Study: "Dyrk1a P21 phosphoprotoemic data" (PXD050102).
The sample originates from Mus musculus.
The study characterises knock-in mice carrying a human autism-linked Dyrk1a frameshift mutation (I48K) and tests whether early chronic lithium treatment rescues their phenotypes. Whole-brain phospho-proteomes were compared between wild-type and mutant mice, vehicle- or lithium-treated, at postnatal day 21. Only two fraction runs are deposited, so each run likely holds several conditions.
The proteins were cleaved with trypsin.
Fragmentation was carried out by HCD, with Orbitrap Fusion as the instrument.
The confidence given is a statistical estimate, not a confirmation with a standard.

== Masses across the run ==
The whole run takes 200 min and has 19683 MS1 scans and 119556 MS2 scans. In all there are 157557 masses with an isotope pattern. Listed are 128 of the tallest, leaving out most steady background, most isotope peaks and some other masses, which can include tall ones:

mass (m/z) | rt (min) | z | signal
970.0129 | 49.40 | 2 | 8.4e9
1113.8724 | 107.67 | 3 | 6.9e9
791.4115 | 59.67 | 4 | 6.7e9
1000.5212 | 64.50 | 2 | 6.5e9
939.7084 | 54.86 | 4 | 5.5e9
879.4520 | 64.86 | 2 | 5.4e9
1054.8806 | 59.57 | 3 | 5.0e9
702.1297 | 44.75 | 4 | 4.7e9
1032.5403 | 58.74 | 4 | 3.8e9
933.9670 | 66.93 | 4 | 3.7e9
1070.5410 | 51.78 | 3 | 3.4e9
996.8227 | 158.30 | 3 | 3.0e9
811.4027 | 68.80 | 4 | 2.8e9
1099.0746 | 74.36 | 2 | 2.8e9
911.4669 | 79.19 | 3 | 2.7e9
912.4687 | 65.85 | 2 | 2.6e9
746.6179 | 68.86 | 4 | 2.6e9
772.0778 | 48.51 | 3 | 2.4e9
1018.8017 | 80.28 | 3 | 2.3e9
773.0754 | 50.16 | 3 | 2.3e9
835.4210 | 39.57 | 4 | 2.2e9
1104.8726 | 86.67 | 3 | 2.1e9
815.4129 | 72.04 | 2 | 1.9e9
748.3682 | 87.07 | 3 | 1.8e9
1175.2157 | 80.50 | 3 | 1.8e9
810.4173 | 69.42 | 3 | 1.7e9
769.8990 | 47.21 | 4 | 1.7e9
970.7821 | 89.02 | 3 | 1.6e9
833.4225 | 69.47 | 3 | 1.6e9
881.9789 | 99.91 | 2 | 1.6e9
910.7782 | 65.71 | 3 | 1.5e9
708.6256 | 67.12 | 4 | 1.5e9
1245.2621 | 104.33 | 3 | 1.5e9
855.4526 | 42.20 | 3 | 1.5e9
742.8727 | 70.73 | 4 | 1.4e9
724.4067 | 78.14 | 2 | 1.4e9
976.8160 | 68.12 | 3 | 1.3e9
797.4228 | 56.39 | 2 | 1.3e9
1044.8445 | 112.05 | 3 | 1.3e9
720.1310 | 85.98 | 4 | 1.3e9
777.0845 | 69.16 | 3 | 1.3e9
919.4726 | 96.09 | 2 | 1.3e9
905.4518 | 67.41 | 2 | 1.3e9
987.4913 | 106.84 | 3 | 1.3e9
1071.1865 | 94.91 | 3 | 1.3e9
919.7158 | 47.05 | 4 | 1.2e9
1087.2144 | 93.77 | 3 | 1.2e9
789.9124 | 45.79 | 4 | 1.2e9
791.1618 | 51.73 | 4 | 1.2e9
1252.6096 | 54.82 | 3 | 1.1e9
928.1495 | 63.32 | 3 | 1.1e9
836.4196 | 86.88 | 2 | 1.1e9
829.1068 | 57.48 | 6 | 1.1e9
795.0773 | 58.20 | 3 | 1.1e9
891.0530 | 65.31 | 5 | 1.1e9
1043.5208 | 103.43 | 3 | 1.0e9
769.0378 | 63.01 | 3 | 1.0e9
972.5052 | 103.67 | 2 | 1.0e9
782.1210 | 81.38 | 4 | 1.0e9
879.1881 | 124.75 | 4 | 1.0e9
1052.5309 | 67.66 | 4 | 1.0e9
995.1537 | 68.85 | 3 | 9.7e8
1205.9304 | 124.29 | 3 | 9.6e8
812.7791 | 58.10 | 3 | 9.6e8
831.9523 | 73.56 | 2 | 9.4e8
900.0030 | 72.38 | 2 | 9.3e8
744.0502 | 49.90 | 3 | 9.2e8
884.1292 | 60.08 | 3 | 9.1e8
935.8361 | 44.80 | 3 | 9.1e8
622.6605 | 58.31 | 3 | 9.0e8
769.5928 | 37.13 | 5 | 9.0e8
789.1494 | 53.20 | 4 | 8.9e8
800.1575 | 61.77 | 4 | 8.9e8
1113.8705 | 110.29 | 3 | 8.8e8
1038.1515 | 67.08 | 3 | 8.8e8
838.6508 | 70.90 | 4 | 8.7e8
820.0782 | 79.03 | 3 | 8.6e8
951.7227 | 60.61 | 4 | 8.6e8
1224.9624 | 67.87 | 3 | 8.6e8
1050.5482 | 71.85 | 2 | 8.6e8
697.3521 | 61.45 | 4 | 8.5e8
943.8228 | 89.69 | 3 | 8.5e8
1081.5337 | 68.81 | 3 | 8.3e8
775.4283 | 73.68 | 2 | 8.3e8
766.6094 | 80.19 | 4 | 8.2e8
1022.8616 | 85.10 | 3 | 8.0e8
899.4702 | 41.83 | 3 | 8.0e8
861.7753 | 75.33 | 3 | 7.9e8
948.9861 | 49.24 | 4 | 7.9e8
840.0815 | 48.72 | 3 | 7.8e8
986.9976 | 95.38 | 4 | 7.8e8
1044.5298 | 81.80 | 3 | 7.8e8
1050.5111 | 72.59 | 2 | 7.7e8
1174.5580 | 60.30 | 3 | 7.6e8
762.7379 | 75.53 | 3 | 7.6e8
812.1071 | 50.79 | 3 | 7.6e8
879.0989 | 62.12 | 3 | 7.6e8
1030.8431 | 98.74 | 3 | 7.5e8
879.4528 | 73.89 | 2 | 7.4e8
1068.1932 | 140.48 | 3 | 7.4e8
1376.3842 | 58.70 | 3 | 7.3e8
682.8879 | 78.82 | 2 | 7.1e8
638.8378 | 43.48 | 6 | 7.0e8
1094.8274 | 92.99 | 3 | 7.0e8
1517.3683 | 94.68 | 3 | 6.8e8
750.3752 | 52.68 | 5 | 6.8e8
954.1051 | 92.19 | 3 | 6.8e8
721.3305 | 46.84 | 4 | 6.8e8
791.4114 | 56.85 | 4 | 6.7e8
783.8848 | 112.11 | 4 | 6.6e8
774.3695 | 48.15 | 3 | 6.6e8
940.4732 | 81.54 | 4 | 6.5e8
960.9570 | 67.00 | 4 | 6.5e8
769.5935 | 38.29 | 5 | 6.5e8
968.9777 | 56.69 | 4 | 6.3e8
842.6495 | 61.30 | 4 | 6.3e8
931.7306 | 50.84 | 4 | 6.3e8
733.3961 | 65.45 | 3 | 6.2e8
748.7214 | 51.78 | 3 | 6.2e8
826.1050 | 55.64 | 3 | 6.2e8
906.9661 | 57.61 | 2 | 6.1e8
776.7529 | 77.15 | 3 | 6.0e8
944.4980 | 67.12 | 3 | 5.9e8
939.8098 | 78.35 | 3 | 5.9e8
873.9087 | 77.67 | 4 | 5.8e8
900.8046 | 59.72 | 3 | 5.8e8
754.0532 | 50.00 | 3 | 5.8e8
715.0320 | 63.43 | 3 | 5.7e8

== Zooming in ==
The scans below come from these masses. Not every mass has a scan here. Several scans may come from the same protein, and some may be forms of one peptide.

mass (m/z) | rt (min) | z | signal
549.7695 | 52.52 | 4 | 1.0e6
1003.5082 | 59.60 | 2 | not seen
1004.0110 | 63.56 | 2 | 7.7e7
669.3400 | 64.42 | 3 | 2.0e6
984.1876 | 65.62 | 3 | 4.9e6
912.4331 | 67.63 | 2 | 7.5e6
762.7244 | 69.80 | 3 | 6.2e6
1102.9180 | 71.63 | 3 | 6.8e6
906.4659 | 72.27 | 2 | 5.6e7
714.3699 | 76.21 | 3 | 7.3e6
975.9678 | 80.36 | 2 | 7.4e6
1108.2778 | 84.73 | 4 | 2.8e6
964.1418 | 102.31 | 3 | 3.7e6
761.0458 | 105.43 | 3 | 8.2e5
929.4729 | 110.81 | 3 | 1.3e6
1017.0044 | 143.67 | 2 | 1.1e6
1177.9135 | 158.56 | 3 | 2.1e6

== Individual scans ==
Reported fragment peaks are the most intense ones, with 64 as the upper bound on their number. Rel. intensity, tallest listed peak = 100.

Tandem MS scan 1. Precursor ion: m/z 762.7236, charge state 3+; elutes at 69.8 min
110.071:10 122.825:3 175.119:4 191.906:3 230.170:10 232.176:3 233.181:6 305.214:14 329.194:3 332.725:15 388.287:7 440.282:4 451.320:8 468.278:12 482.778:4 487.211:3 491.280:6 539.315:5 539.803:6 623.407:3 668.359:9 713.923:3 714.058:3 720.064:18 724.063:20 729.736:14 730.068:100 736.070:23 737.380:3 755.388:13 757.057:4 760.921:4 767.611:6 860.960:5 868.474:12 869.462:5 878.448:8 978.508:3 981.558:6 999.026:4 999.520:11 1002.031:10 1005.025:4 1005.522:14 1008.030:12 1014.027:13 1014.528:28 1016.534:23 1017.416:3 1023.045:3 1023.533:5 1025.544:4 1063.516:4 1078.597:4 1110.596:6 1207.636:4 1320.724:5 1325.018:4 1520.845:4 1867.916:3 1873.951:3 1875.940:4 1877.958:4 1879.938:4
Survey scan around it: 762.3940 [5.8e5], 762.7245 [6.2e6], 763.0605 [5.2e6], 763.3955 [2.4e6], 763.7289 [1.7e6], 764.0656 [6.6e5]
Marked peaks: 451.320 y1 +K[TMTpro], 332.725 y3++ +GR, 468.278 b1 +[TMTpro]-Y, 539.315 b2 +A, 668.359 b3 +E, 755.388 b4 +S, 868.474 b5 +I, 981.558 b6 +L, 1110.596 b7 +E, 482.778 y7-H3PO4++, 1078.597 y8-H3PO4, 539.803 y8-H3PO4++, 1320.724 y10-H3PO4, 1520.845 y12-H3PO4, 760.921 y12-H3PO4++, 860.960 y14-H3PO4++, 737.380 b4-H2O, 440.282 a1, 730.068 precursor-H3PO4+++, 757.057 precursor-NH3+++, 305.214 whole tag
Sequence: [TMTpro]-YAESILENGS[Phospho]SSGRK[TMTpro] 40%; or [TMTpro]-YAESILENGSSS[Phospho]GRK[TMTpro] 30%; or [TMTpro]-YAESILENGSS[Phospho]SGRK[TMTpro] 25%
The peaks do not settle the modification site.
Protein: HECT domain E3 ubiquitin protein ligase 4 (Hectd4, E9Q2E4)

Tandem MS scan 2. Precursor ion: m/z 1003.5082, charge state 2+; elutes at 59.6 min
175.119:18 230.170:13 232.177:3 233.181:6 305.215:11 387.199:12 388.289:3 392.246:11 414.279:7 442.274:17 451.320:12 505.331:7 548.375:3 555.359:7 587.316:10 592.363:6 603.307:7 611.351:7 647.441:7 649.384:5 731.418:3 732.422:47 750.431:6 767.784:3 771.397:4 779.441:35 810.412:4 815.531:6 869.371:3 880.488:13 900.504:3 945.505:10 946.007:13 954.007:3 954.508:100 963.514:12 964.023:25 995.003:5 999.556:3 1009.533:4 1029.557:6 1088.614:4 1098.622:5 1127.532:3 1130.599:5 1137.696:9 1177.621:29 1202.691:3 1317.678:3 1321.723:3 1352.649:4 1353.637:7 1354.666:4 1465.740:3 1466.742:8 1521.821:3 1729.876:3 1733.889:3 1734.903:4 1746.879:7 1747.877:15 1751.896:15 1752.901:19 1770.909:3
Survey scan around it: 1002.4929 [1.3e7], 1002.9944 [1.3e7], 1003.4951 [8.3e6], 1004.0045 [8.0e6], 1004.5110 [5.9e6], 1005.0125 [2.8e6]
Marked peaks: 175.119 y1 +R, 587.316 y5, 442.274 b1 +[TMTpro]-H, 555.359 b2 +L, 999.556 b8, 1098.622 b9 +V, 810.412 y8-H3PO4, 1321.723 b12-H3PO4, 414.279 a1, 995.003 precursor-NH3++, 305.215 whole tag
Sequence: [TMTpro]-HLGGSGSVVPGS[Phospho]PSLDR 90%
Protein: Tensin-1 (Tns1, E9Q0S6)

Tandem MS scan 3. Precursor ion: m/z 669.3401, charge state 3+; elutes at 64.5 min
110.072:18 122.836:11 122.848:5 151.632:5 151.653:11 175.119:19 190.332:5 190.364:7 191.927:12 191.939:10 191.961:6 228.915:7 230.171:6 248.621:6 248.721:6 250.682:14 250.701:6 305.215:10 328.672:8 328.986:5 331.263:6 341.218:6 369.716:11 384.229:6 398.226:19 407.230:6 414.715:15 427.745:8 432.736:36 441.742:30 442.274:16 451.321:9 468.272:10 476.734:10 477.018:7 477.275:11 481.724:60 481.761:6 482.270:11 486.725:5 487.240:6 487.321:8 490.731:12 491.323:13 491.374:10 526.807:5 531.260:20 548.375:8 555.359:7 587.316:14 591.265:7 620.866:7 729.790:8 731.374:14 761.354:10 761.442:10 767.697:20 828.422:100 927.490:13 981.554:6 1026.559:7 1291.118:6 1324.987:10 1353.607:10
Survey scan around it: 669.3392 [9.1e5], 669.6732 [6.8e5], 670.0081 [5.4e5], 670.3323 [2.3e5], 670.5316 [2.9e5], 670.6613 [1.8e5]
Same neutral mass as scan 2, at another charge, but 5 min later. A modification may sit on another residue here, which would move the fragments between the two sites. The peaks in common include scan 2's b1, b2, y1 and y5.
Marked peaks: 175.119 y1 +R, 587.316 y5, 731.374 y7 +GS, 828.422 y8 +P, 414.715 y8++, 927.490 y9 +V, 1026.559 y10 +V, 442.274 b1 +[TMTpro]-H, 555.359 b2 +L, 490.731 b7++, 328.672 y6-H2O++, 369.716 b5-H3PO4++, 398.226 b6-H3PO4++, 441.742 b7-H3PO4++, 481.724 b7-H2O++, 981.554 b8-H3PO4, 531.260 b8-H2O++, 110.072 Imm-H, 305.215 whole tag
Sequence: [TMTpro]-HLGGS[Phospho]GSVVPGSPSLDR 95%
Protein: Tensin-1 (Tns1, E9Q0S6)

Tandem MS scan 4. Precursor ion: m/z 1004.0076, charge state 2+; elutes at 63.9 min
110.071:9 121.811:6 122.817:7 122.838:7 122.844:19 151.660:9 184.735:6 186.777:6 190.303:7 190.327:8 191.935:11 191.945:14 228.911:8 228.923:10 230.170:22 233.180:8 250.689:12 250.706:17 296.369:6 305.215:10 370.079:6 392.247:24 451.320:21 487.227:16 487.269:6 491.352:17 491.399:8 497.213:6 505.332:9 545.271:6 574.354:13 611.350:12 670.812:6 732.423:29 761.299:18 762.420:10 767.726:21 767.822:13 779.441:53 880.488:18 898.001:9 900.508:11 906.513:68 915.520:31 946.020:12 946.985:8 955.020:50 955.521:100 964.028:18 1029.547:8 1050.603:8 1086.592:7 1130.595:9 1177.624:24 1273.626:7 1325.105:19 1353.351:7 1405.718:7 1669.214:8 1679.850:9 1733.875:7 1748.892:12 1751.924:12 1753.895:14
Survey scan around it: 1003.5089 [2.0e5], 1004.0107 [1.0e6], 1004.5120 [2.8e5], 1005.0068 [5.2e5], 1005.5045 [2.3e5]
Marked peaks: 451.320 y1 +K[TMTpro], 611.350 y2 +C[Carbamidomethyl], 779.441 y4 +PA, 880.488 y5 +T, 1177.624 y8 +PAE, 392.247 b1 +[TMTpro]-S, 505.332 b2 +I, 762.420 y4-NH3, 574.354 b3-H3PO4, 732.423 b5-H3PO4, 900.508 b7-H3PO4, 1029.547 b8-H3PO4, 1130.595 b9-H3PO4, 955.020 precursor-H3PO4++, 305.215 whole tag, 955.521 precursor-H3PO4++ 13C
Sequence: [TMTpro]-SIS[Phospho]GTPAETPAC[Carbamidomethyl]K[TMTpro] 60%; or [TMTpro]-SISGT[Phospho]PAETPAC[Carbamidomethyl]K[TMTpro] 40%
The peaks do not settle the modification site.
Protein: HECT domain E3 ubiquitin protein ligase 4 (Hectd4, E9Q2E4)

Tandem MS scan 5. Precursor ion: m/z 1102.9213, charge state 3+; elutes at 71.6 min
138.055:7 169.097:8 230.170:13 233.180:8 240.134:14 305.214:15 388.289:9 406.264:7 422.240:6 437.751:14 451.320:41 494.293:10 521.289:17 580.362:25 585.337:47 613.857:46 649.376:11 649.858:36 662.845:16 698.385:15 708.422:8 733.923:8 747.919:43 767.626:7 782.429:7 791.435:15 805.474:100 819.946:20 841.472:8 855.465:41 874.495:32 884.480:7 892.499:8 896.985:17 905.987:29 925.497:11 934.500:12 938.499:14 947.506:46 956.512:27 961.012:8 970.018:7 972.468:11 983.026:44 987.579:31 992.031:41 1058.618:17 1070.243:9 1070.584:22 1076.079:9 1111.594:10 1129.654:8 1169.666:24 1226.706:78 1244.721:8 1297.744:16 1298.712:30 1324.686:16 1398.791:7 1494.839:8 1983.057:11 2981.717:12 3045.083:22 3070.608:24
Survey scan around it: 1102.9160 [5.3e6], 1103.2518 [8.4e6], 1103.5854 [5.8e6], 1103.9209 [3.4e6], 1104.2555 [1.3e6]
Marked peaks: 451.320 y1 +K[TMTpro], 580.362 y2 +E, 708.422 y3 +Q, 805.474 y4 +P, 972.468 y5 +S[Phospho], 1324.686 y9, 662.845 y9++, 406.264 b1 +[TMTpro]-T, 521.289 b2 +D, 1169.666 b5 +K[TMTpro]TD, 585.337 b5++, 1298.712 b6 +E, 649.858 b6++, 698.385 b7++ +P, 1494.839 b8 +V, 747.919 b8++, 791.435 b9++ +S, 819.946 b10++ +G, 855.465 b11++ +A, 905.987 b12++ +T, 956.512 b13++ +T, 1983.057 b14 +A, 992.031 b14++, 1076.079 b16++ +PA, 1111.594 b17++ +A, 874.495 y5-H3PO4, 437.751 y5-H3PO4++, 987.579 y6-H3PO4, 494.293 y6-H3PO4++, 1058.618 y7-H3PO4, 1129.654 y8-H3PO4, 1226.706 y9-H3PO4, 613.857 y9-H3PO4++, 1297.744 y10-H3PO4, 649.376 y10-H3PO4++, 1398.791 y11-H3PO4, 782.429 b9-H2O++, 896.985 b12-H2O++, 947.506 b13-H2O++, 983.026 b14-H2O++, 169.097 AP internal, 240.134 APA internal, 305.214 whole tag
Sequence: [TMTpro]-TDK[TMTpro]TDEPVSGATTAPAALS[Phospho]PQEK[TMTpro] 99%
Protein: Tensin-1 (Tns1, E9Q0S6)

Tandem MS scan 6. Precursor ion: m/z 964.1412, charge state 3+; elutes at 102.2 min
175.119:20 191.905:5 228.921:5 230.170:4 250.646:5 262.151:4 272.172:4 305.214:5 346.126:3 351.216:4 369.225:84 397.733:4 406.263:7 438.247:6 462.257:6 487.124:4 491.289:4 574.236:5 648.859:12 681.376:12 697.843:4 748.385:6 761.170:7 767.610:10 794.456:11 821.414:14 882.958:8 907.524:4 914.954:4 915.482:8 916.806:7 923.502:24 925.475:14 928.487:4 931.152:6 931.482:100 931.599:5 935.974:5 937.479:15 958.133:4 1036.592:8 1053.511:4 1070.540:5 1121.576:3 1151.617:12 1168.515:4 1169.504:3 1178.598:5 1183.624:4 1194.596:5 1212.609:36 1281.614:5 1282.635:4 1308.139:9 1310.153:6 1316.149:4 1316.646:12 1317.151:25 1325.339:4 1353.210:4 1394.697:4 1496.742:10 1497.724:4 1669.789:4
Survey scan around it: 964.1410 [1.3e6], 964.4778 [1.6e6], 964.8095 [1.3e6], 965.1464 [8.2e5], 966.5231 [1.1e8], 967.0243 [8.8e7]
Marked peaks: 175.119 y1 +R, 272.172 y2 +P, 369.225 y3 +P, 1168.515 y10, 1281.614 y11 +I, 1394.697 y12 +L, 697.843 y12++, 406.263 b1 +[TMTpro]-T, 681.376 b4 +SST, 794.456 b5 +L, 923.502 b6 +E, 1036.592 b7 +I, 1151.617 b8 +D, 1496.742 b11 +TED, 351.216 y3-H2O, 438.247 y4-H3PO4, 1070.540 y10-H3PO4, 1183.624 y11-H3PO4, 648.859 y12-H3PO4++, 821.414 y15-H3PO4++, 1212.609 b20-H3PO4++, 931.482 precursor-H3PO4+++, 958.133 precursor-H2O+++, 346.126 DTE internal, 305.214 whole tag
Sequence: [TMTpro]-TSSTLEIDTEDLISTSSRNS[Phospho]PPR 98%
Protein: E3 ubiquitin-protein ligase HECW2 (Hecw2, Q6I6G8)

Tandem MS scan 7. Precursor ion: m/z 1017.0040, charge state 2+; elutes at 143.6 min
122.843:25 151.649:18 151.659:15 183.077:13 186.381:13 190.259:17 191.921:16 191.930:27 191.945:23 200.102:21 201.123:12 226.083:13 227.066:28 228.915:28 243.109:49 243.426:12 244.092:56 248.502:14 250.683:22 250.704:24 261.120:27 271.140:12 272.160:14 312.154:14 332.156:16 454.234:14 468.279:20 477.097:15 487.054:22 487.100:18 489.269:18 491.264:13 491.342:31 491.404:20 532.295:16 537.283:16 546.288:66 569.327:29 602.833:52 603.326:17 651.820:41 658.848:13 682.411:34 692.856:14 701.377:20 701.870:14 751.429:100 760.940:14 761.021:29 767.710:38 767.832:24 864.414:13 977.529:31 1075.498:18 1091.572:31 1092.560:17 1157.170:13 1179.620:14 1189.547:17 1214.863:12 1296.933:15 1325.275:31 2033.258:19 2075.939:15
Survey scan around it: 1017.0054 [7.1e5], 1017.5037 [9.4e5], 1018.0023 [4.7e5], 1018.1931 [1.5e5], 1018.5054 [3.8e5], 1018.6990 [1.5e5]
Marked peaks: 261.120 y2 +QN, 332.156 y3 +A, 468.279 b1 +[TMTpro]-Y, 569.327 b2 +T, 682.411 b3 +L, 1075.498 b6 +S[Phospho]PE, 1189.547 b7 +N, 243.109 y2-H2O, 244.092 y2-NH3, 751.429 b4-H3PO4, 977.529 b6-H3PO4, 1091.572 b7-H3PO4, 271.140 AAQ internal, 272.160 SLA internal
Sequence: [TMTpro]-YTLS[Phospho]PENLQSLAAQN 99%
Protein: E3 ubiquitin-protein ligase HECW2 (Hecw2, Q6I6G8)

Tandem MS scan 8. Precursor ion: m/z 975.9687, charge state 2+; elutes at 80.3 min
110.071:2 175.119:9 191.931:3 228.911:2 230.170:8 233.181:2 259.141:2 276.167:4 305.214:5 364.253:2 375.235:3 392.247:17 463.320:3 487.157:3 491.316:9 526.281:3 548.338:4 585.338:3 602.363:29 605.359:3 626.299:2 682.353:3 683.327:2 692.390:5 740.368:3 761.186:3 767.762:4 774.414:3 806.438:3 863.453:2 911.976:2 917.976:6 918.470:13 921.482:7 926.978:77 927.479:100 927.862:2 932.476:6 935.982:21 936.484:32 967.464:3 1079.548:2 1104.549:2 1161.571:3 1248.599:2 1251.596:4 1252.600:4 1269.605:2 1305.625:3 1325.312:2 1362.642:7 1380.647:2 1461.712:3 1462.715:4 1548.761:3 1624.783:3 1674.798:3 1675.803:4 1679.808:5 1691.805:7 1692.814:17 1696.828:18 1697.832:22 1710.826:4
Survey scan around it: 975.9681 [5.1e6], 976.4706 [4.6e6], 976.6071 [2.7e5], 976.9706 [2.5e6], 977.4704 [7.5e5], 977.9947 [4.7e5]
Marked peaks: 175.119 y1 +R, 276.167 y2 +T, 375.235 y3 +V, 602.363 y5 +NL, 774.414 y7 +GD, 921.482 y8 +F, 392.247 b1 +[TMTpro]-S, 491.316 b2 +V, 548.338 b3 +G, 605.359 b4 +G, 692.390 b5 +S, 806.438 b7 +GG, 863.453 b8 +G, 259.141 y2-NH3, 585.338 y5-NH3, 1104.549 y11-H3PO4, 1161.571 y12-H3PO4, 1248.599 y13-H3PO4, 1305.625 y14-H3PO4, 1362.642 y15-H3PO4, 1461.712 y16-H3PO4, 932.476 b9-H3PO4, 1079.548 b10-H3PO4, 1251.596 b12-H3PO4, 364.253 a1, 463.320 a2, 926.978 precursor-H3PO4++, 967.464 precursor-NH3++, 305.214 whole tag, 927.479 precursor-H3PO4++ 13C, 1252.600 b12-H3PO4 13C, 1462.715 y16-H3PO4 13C
Sequence: [TMTpro]-SVGGSGGGS[Phospho]FGDNLVTR 99%
Protein: Prelamin-A/C (Lmna, P48678)

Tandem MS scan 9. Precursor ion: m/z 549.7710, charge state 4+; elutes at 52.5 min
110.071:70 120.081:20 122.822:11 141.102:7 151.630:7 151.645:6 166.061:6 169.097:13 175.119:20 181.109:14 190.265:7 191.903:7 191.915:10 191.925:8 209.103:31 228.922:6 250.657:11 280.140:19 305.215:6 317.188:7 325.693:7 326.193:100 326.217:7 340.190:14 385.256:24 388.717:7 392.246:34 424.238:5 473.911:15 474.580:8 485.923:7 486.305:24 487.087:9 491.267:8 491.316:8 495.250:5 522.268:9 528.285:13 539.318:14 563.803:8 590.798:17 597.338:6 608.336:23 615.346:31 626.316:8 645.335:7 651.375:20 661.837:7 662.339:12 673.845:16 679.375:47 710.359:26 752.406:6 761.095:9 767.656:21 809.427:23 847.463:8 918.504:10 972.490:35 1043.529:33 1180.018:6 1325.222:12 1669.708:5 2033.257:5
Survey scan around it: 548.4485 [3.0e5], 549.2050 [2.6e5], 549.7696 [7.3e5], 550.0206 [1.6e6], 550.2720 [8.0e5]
Marked peaks: 175.119 y1 +R, 385.256 y3 +PL, 486.305 y4 +T, 615.346 y5 +E, 752.406 y6 +H, 809.427 y7 +G, 972.490 y8 +Y, 1043.529 y9 +A, 522.268 y9++, 590.798 y10++ +H, 626.316 y11++ +A, 661.837 y12++ +A, 710.359 y13++ +P, 473.911 y13+++, 392.246 b1 +[TMTpro]-S, 539.318 b2 +F, 597.338 y5-H2O, 608.336 b3-H3PO4, 679.375 b4-H3PO4, 847.463 b6-H3PO4, 918.504 b7-H3PO4, 528.285 b8-H3PO4++, 563.803 b9-H3PO4++, 645.335 b10-H3PO4++, 673.845 b11-H3PO4++, 141.102 AP-CO internal, 169.097 AP internal, 181.109 AH-CO internal, 209.103 AH internal, 280.140 AAH internal, 110.071 Imm-H, 120.081 Imm-F, 305.215 whole tag, 662.339 y12++ 13C
Sequence: [TMTpro]-SFS[Phospho]APAAHAYGHETPLR 99%
Protein: Tensin-1 (Tns1, E9Q0S6)

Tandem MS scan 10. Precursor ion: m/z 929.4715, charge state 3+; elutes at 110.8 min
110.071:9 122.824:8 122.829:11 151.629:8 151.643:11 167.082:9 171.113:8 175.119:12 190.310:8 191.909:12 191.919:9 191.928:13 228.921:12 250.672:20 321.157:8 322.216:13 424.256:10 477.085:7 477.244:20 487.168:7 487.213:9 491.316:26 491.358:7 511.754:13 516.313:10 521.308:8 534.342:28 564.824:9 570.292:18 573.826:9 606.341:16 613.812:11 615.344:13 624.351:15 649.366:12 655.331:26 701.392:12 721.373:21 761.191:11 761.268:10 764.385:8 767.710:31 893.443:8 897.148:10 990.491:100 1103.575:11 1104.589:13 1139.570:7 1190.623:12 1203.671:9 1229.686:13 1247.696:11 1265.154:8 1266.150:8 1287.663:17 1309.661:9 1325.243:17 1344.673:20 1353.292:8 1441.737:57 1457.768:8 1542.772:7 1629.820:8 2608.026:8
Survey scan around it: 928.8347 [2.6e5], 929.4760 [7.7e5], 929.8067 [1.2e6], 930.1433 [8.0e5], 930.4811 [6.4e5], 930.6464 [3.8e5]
Marked peaks: 175.119 y1 +R, 534.342 y4 +VFL, 649.366 y5 +D, 764.385 y6 +D, 893.443 y7 +E, 990.491 y8 +P, 1103.575 y9 +L, 1190.623 y10 +S, 1287.663 y11 +P, 1344.673 y12 +G, 1441.737 y13 +P, 721.373 y13++, 1542.772 y14 +T, 1629.820 y15 +S, 322.216 b3-H3PO4++, 477.244 b5-H2O++, 1139.570 b7-H2O, 570.292 b7-H2O++, 573.826 b8-H3PO4++, 613.812 b8-H2O++, 1247.696 b9-H3PO4, 624.351 b9-H3PO4++, 701.392 b11-H3PO4++
Sequence: [TMTpro]-RIS[Phospho]ETSVSTPGPSLPEDDVFLR 85%; or [TMTpro]-RISETS[Phospho]VSTPGPSLPEDDVFLR 5%; or [TMTpro]-RISET[Phospho]SVSTPGPSLPEDDVFLR 5%
The peaks do not settle the modification site.
Protein: Protein Shroom1 (Shroom1, Q5SX79)

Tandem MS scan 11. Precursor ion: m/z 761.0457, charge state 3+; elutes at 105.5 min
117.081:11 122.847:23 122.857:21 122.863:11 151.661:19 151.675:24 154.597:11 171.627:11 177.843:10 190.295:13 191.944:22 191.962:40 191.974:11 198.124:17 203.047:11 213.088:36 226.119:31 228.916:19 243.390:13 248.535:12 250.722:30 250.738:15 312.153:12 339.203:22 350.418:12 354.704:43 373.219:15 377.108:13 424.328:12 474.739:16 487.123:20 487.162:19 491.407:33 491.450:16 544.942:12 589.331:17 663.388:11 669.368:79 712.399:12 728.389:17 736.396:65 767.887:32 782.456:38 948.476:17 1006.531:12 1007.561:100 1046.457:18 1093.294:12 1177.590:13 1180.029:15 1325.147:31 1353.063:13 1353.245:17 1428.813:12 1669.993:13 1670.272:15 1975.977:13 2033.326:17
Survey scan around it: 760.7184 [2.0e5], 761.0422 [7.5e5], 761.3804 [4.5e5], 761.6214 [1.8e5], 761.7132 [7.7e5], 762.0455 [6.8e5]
Marked peaks: 373.219 y3 +PTR, 669.368 y6 +PQA, 782.456 y7 +L, 1007.561 y9 +PQ, 1046.457 b6, 589.331 b3-H3PO4, 736.396 b4-H3PO4, 948.476 b6-H3PO4, 728.389 precursor-H3PO4+++, 339.203 PQL internal
Sequence: [TMTpro]-SQS[Phospho]FPDVEPQLPQAPTR 75%; or [TMTpro]-S[Phospho]QSFPDVEPQLPQAPTR 15%
The peaks do not settle the modification site.
Protein: Tensin-1 (Tns1, E9Q0S6)

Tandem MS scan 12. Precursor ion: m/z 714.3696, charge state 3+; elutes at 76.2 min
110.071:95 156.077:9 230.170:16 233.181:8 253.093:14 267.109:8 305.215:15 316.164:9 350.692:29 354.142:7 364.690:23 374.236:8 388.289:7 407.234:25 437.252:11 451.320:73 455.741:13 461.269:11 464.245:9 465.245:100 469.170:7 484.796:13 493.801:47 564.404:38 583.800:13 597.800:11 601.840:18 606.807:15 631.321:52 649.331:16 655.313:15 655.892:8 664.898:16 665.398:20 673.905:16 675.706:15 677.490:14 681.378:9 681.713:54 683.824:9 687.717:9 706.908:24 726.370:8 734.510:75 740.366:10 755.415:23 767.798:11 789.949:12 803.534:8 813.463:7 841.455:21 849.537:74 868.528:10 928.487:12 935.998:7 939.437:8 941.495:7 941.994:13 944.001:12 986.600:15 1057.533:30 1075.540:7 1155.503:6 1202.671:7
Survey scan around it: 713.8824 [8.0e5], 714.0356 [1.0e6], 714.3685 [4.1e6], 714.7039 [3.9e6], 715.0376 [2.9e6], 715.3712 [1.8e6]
Marked peaks: 451.320 y1 +K[TMTpro], 564.404 y2 +I, 677.490 y3 +L, 734.510 y4 +G, 849.537 y5 +N[Deamidated], 986.600 y6 +H, 493.801 y6++, 465.245 b1 +[TMTpro]-C[Carbamidomethyl], 649.331 b3 +PS, 1155.503 b7, 789.949 y12-H3PO4++, 631.321 b3-H2O, 841.455 b5-H2O, 928.487 b6-H3PO4, 1057.533 b7-H3PO4, 597.800 b8-H3PO4++, 655.313 b9-H3PO4++, 683.824 b10-H3PO4++, 740.366 b11-H3PO4++, 437.252 a1, 681.713 precursor-H3PO4+++, 253.093 HN[Deamidated] internal, 267.109 EH internal, 110.071 Imm-H, 305.215 whole tag
Sequence: [TMTpro]-C[Carbamidomethyl]PSPIS[Phospho]EHN[Deamidated]GLIK[TMTpro] 90%
Protein: Fibronectin type-III domain-containing protein 3A (Fndc3a, Q8BX90)

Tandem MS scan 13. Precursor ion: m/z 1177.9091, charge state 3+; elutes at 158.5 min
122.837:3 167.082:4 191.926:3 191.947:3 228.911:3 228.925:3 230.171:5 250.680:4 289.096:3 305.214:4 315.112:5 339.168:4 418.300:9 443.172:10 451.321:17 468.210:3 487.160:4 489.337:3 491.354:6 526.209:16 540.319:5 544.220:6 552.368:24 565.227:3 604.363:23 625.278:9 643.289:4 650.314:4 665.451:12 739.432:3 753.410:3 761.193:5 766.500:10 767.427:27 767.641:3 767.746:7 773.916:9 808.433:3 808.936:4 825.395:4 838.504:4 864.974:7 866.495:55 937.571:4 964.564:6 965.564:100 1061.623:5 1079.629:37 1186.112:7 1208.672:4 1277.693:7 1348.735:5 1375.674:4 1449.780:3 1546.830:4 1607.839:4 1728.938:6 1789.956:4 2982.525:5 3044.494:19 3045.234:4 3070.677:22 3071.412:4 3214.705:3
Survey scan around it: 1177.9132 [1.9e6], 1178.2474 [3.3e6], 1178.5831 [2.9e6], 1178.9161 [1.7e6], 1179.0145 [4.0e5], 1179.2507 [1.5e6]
Marked peaks: 451.321 y1 +K[TMTpro], 552.368 y2 +T, 665.451 y3 +L, 766.500 y4 +T, 1079.629 y7 +PDT, 540.319 y7++, 1208.672 y8 +E, 1375.674 y9 +S[Phospho], 418.300 b1 +[TMTpro]-L, 489.337 b2 +A, 604.363 b3 +D, 767.427 b4 +Y, 866.495 b5 +V, 965.564 b6 +V, 1607.839 b12, 964.564 y6-H2O, 1061.623 y7-H2O, 1277.693 y9-H3PO4, 1348.735 y10-H3PO4, 1449.780 y11-H3PO4, 1546.830 y12-H3PO4, 773.916 y12-H3PO4++, 1789.956 b14-H3PO4, 739.432 a4, 838.504 a5, 937.571 a6, 289.096 C[Carbamidomethyl]Q internal, 315.112 PGC[Carbamidomethyl] internal, 443.172 PGC[Carbamidomethyl]Q internal, 544.220 PGC[Carbamidomethyl]QT internal, 643.289 PGC[Carbamidomethyl]QTV internal, 305.214 whole tag
Sequence: [TMTpro]-LADYVVPGC[Carbamidomethyl]QTVLS[Phospho]PTAS[Phospho]EPDTTLTK[TMTpro] 98%
Protein: HECT domain E3 ubiquitin protein ligase 4 (Hectd4, E9Q2E4)

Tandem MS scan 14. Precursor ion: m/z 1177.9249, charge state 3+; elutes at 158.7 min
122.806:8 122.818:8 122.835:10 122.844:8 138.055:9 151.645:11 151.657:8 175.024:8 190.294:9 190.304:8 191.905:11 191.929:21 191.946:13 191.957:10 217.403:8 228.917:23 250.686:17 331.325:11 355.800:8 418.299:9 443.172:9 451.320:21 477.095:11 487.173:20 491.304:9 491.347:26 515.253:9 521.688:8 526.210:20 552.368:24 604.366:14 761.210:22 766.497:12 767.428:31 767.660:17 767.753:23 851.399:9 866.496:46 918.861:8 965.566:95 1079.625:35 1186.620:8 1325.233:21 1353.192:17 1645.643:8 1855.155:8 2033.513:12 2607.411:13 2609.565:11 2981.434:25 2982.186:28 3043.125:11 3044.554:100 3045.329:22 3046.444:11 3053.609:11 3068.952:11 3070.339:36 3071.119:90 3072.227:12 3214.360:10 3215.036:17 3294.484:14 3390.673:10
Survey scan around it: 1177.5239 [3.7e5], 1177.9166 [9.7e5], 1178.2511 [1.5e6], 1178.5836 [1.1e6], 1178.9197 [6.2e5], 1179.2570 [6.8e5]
Marked peaks: 451.320 y1 +K[TMTpro], 552.368 y2 +T, 766.497 y4 +TL, 1079.625 y7 +PDT, 418.299 b1 +[TMTpro]-L, 604.366 b3 +AD, 767.428 b4 +Y, 866.496 b5 +V, 965.566 b6 +V, 443.172 PGC[Carbamidomethyl]Q internal
Sequence: [TMTpro]-LADYVVPGC[Carbamidomethyl]QTVLS[Phospho]PTAS[Phospho]EPDTTLTK[TMTpro] 35%; or [TMTpro]-LADYVVPGC[Carbamidomethyl]QT[Phospho]VLS[Phospho]PTASEPDTTLTK[TMTpro] 25%; or [TMTpro]-LADYVVPGC[Carbamidomethyl]QTVLS[Phospho]PT[Phospho]ASEPDTTLTK[TMTpro] 15%; or [TMTpro]-LADYVVPGC[Carbamidomethyl]QTVLSPT[Phospho]AS[Phospho]EPDTTLTK[TMTpro] 5%
The peaks do not settle the modification site.
Protein: HECT domain E3 ubiquitin protein ligase 4 (Hectd4, E9Q2E4), if the peptide is right

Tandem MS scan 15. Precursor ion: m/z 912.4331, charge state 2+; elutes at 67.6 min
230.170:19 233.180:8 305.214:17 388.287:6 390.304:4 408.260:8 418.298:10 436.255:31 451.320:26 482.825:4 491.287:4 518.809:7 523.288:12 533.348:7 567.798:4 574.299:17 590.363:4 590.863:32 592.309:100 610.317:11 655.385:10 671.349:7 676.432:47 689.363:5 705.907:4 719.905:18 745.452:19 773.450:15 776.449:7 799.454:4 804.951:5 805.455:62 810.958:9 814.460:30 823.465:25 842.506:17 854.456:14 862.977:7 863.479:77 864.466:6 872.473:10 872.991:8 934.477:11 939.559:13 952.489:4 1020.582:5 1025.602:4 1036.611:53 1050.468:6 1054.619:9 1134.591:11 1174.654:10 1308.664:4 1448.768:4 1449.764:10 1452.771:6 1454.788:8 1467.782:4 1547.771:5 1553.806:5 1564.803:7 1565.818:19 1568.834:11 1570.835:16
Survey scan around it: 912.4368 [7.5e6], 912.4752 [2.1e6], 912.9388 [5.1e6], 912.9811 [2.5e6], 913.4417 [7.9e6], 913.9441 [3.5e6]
Marked peaks: 451.320 y1 +K[TMTpro], 676.432 y3 +PQ, 1134.591 y7, 567.798 y7++, 436.255 b1 +[TMTpro]-M, 523.288 b2 +S, 745.452 y4-H3PO4, 842.506 y5-H3PO4, 939.559 y6-H3PO4, 1036.611 y7-H3PO4, 518.809 y7-H3PO4++, 592.309 b3-H3PO4, 689.363 b4-H3PO4, 1050.468 b7-H3PO4, 408.260 a1, 305.214 whole tag
Sequence: [TMTpro]-MSS[Phospho]PPPS[Phospho]PQK[TMTpro] 99%
Protein: Fibronectin type-III domain-containing protein 3A (Fndc3a, Q8BX90)

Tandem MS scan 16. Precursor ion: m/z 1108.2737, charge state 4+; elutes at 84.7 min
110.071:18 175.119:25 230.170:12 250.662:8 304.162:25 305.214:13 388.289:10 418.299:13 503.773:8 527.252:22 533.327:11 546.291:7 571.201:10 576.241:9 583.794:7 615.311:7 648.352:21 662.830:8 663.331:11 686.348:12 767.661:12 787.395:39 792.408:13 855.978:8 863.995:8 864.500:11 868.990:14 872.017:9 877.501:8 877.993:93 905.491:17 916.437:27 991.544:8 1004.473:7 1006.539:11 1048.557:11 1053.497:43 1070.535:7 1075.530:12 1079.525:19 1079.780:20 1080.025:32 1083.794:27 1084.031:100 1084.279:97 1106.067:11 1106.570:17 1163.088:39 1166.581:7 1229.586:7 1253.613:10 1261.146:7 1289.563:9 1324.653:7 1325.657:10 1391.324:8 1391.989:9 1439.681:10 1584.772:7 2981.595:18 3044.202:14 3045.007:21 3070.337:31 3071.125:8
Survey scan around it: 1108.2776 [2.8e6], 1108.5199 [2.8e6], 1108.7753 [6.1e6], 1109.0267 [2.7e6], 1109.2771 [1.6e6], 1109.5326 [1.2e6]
Marked peaks: 175.119 y1 +R, 304.162 y2 +E, 546.291 y4 +LE, 576.241 y9++, 418.299 b1 +[TMTpro]-I, 533.327 b2 +D, 648.352 b3 +D, 792.408 b5 +GS, 905.491 b6 +L, 1006.539 b7 +T, 877.993 b11++, 1048.557 b14++ +PED, 1106.067 b15++ +D, 1163.088 b16++ +N, 1261.146 b18++ +PV, 615.311 y5-H3PO4, 686.348 y6-H3PO4, 787.395 y7-H3PO4, 916.437 y8-H3PO4, 1053.497 y9-H3PO4, 527.252 y9-H3PO4++, 1166.581 y10-H3PO4, 583.794 y10-H3PO4++, 1253.613 y11-H3PO4, 1324.653 y12-H3PO4, 662.830 y12-H3PO4++, 1439.681 y13-H3PO4, 1004.473 y18-H3PO4++, 1289.563 y23-H3PO4++, 868.990 b11-H2O++, 877.501 a6, 571.201 PEDDN internal, 110.071 Imm-H, 305.214 whole tag, 663.331 y12-H3PO4++ 13C, 1106.570 b15++ 13C, 1325.657 y12-H3PO4 13C
Sequence: [TMTpro]-IDDGSLTSQTK[TMTpro]PEDDNPVENEDASIHETAS[Phospho]LEER 99%
Protein: E3 ubiquitin-protein ligase HECW2 (Hecw2, Q6I6G8)

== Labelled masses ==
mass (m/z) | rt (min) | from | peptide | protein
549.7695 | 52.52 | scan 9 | [TMTpro]-SFS[Phospho]APAAHAYGHETPLR | Tns1
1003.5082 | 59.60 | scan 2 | [TMTpro]-HLGGSGSVVPGS[Phospho]PSLDR | Tns1
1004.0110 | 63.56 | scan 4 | [TMTpro]-SIS[Phospho]GTPAETPAC[Carbamidomethyl]K[TMTpro] (site uncertain) | Hectd4
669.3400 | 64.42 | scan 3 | [TMTpro]-HLGGS[Phospho]GSVVPGSPSLDR | Tns1
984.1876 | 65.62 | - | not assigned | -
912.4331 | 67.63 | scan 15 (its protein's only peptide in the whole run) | [TMTpro]-MSS[Phospho]PPPS[Phospho]PQK[TMTpro] | Fndc3a (rests on one peptide)
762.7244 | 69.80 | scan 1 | [TMTpro]-YAESILENGS[Phospho]SSGRK[TMTpro] (site uncertain) | Hectd4
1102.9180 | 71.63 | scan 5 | [TMTpro]-TDK[TMTpro]TDEPVSGATTAPAALS[Phospho]PQEK[TMTpro] | Tns1
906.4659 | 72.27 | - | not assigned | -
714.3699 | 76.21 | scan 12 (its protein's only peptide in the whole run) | [TMTpro]-C[Carbamidomethyl]PSPIS[Phospho]EHN[Deamidated]GLIK[TMTpro] | Fndc3a (rests on one peptide)
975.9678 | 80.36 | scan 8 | [TMTpro]-SVGGSGGGS[Phospho]FGDNLVTR | Lmna
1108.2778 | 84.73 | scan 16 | [TMTpro]-IDDGSLTSQTK[TMTpro]PEDDNPVENEDASIHETAS[Phospho]LEER | Hecw2
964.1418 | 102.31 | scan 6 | [TMTpro]-TSSTLEIDTEDLISTSSRNS[Phospho]PPR | Hecw2
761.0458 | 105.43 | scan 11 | [TMTpro]-SQS[Phospho]FPDVEPQLPQAPTR (site uncertain) | Tns1
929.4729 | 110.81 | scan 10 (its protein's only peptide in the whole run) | [TMTpro]-RIS[Phospho]ETSVSTPGPSLPEDDVFLR (site uncertain) | Shroom1 (rests on one peptide)
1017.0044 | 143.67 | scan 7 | [TMTpro]-YTLS[Phospho]PENLQSLAAQN | Hecw2
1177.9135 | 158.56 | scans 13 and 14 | [TMTpro]-LADYVVPGC[Carbamidomethyl]QTVLS[Phospho]PTAS[Phospho]EPDTTLTK[TMTpro] | Hectd4

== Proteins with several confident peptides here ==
- Scans 1, 4 and 13: 3 peptides of HECT domain E3 ubiquitin protein ligase 4 (Hectd4, E9Q2E4). These scans cover residues 1496-1508, 1903-1928 and 2128-2142 of its 4418 residues. Scan 14 may belong here too.
- Scans 2, 3, 5, 9 and 11: 4 peptides of Tensin-1 (Tns1, E9Q0S6). These scans cover residues 586-608, 790-806, 1201-1217 and 1457-1473 of its 1888 residues.
- Scans 6, 7 and 16: 3 peptides of E3 ubiquitin-protein ligase HECW2 (Hecw2, Q6I6G8). These scans cover residues 21-35, 387-409 and 496-529 of its 1578 residues.
- Scans 12 and 15: 2 peptides of Fibronectin type-III domain-containing protein 3A (Fndc3a, Q8BX90). These scans cover residues 201-223 of its 1198 residues.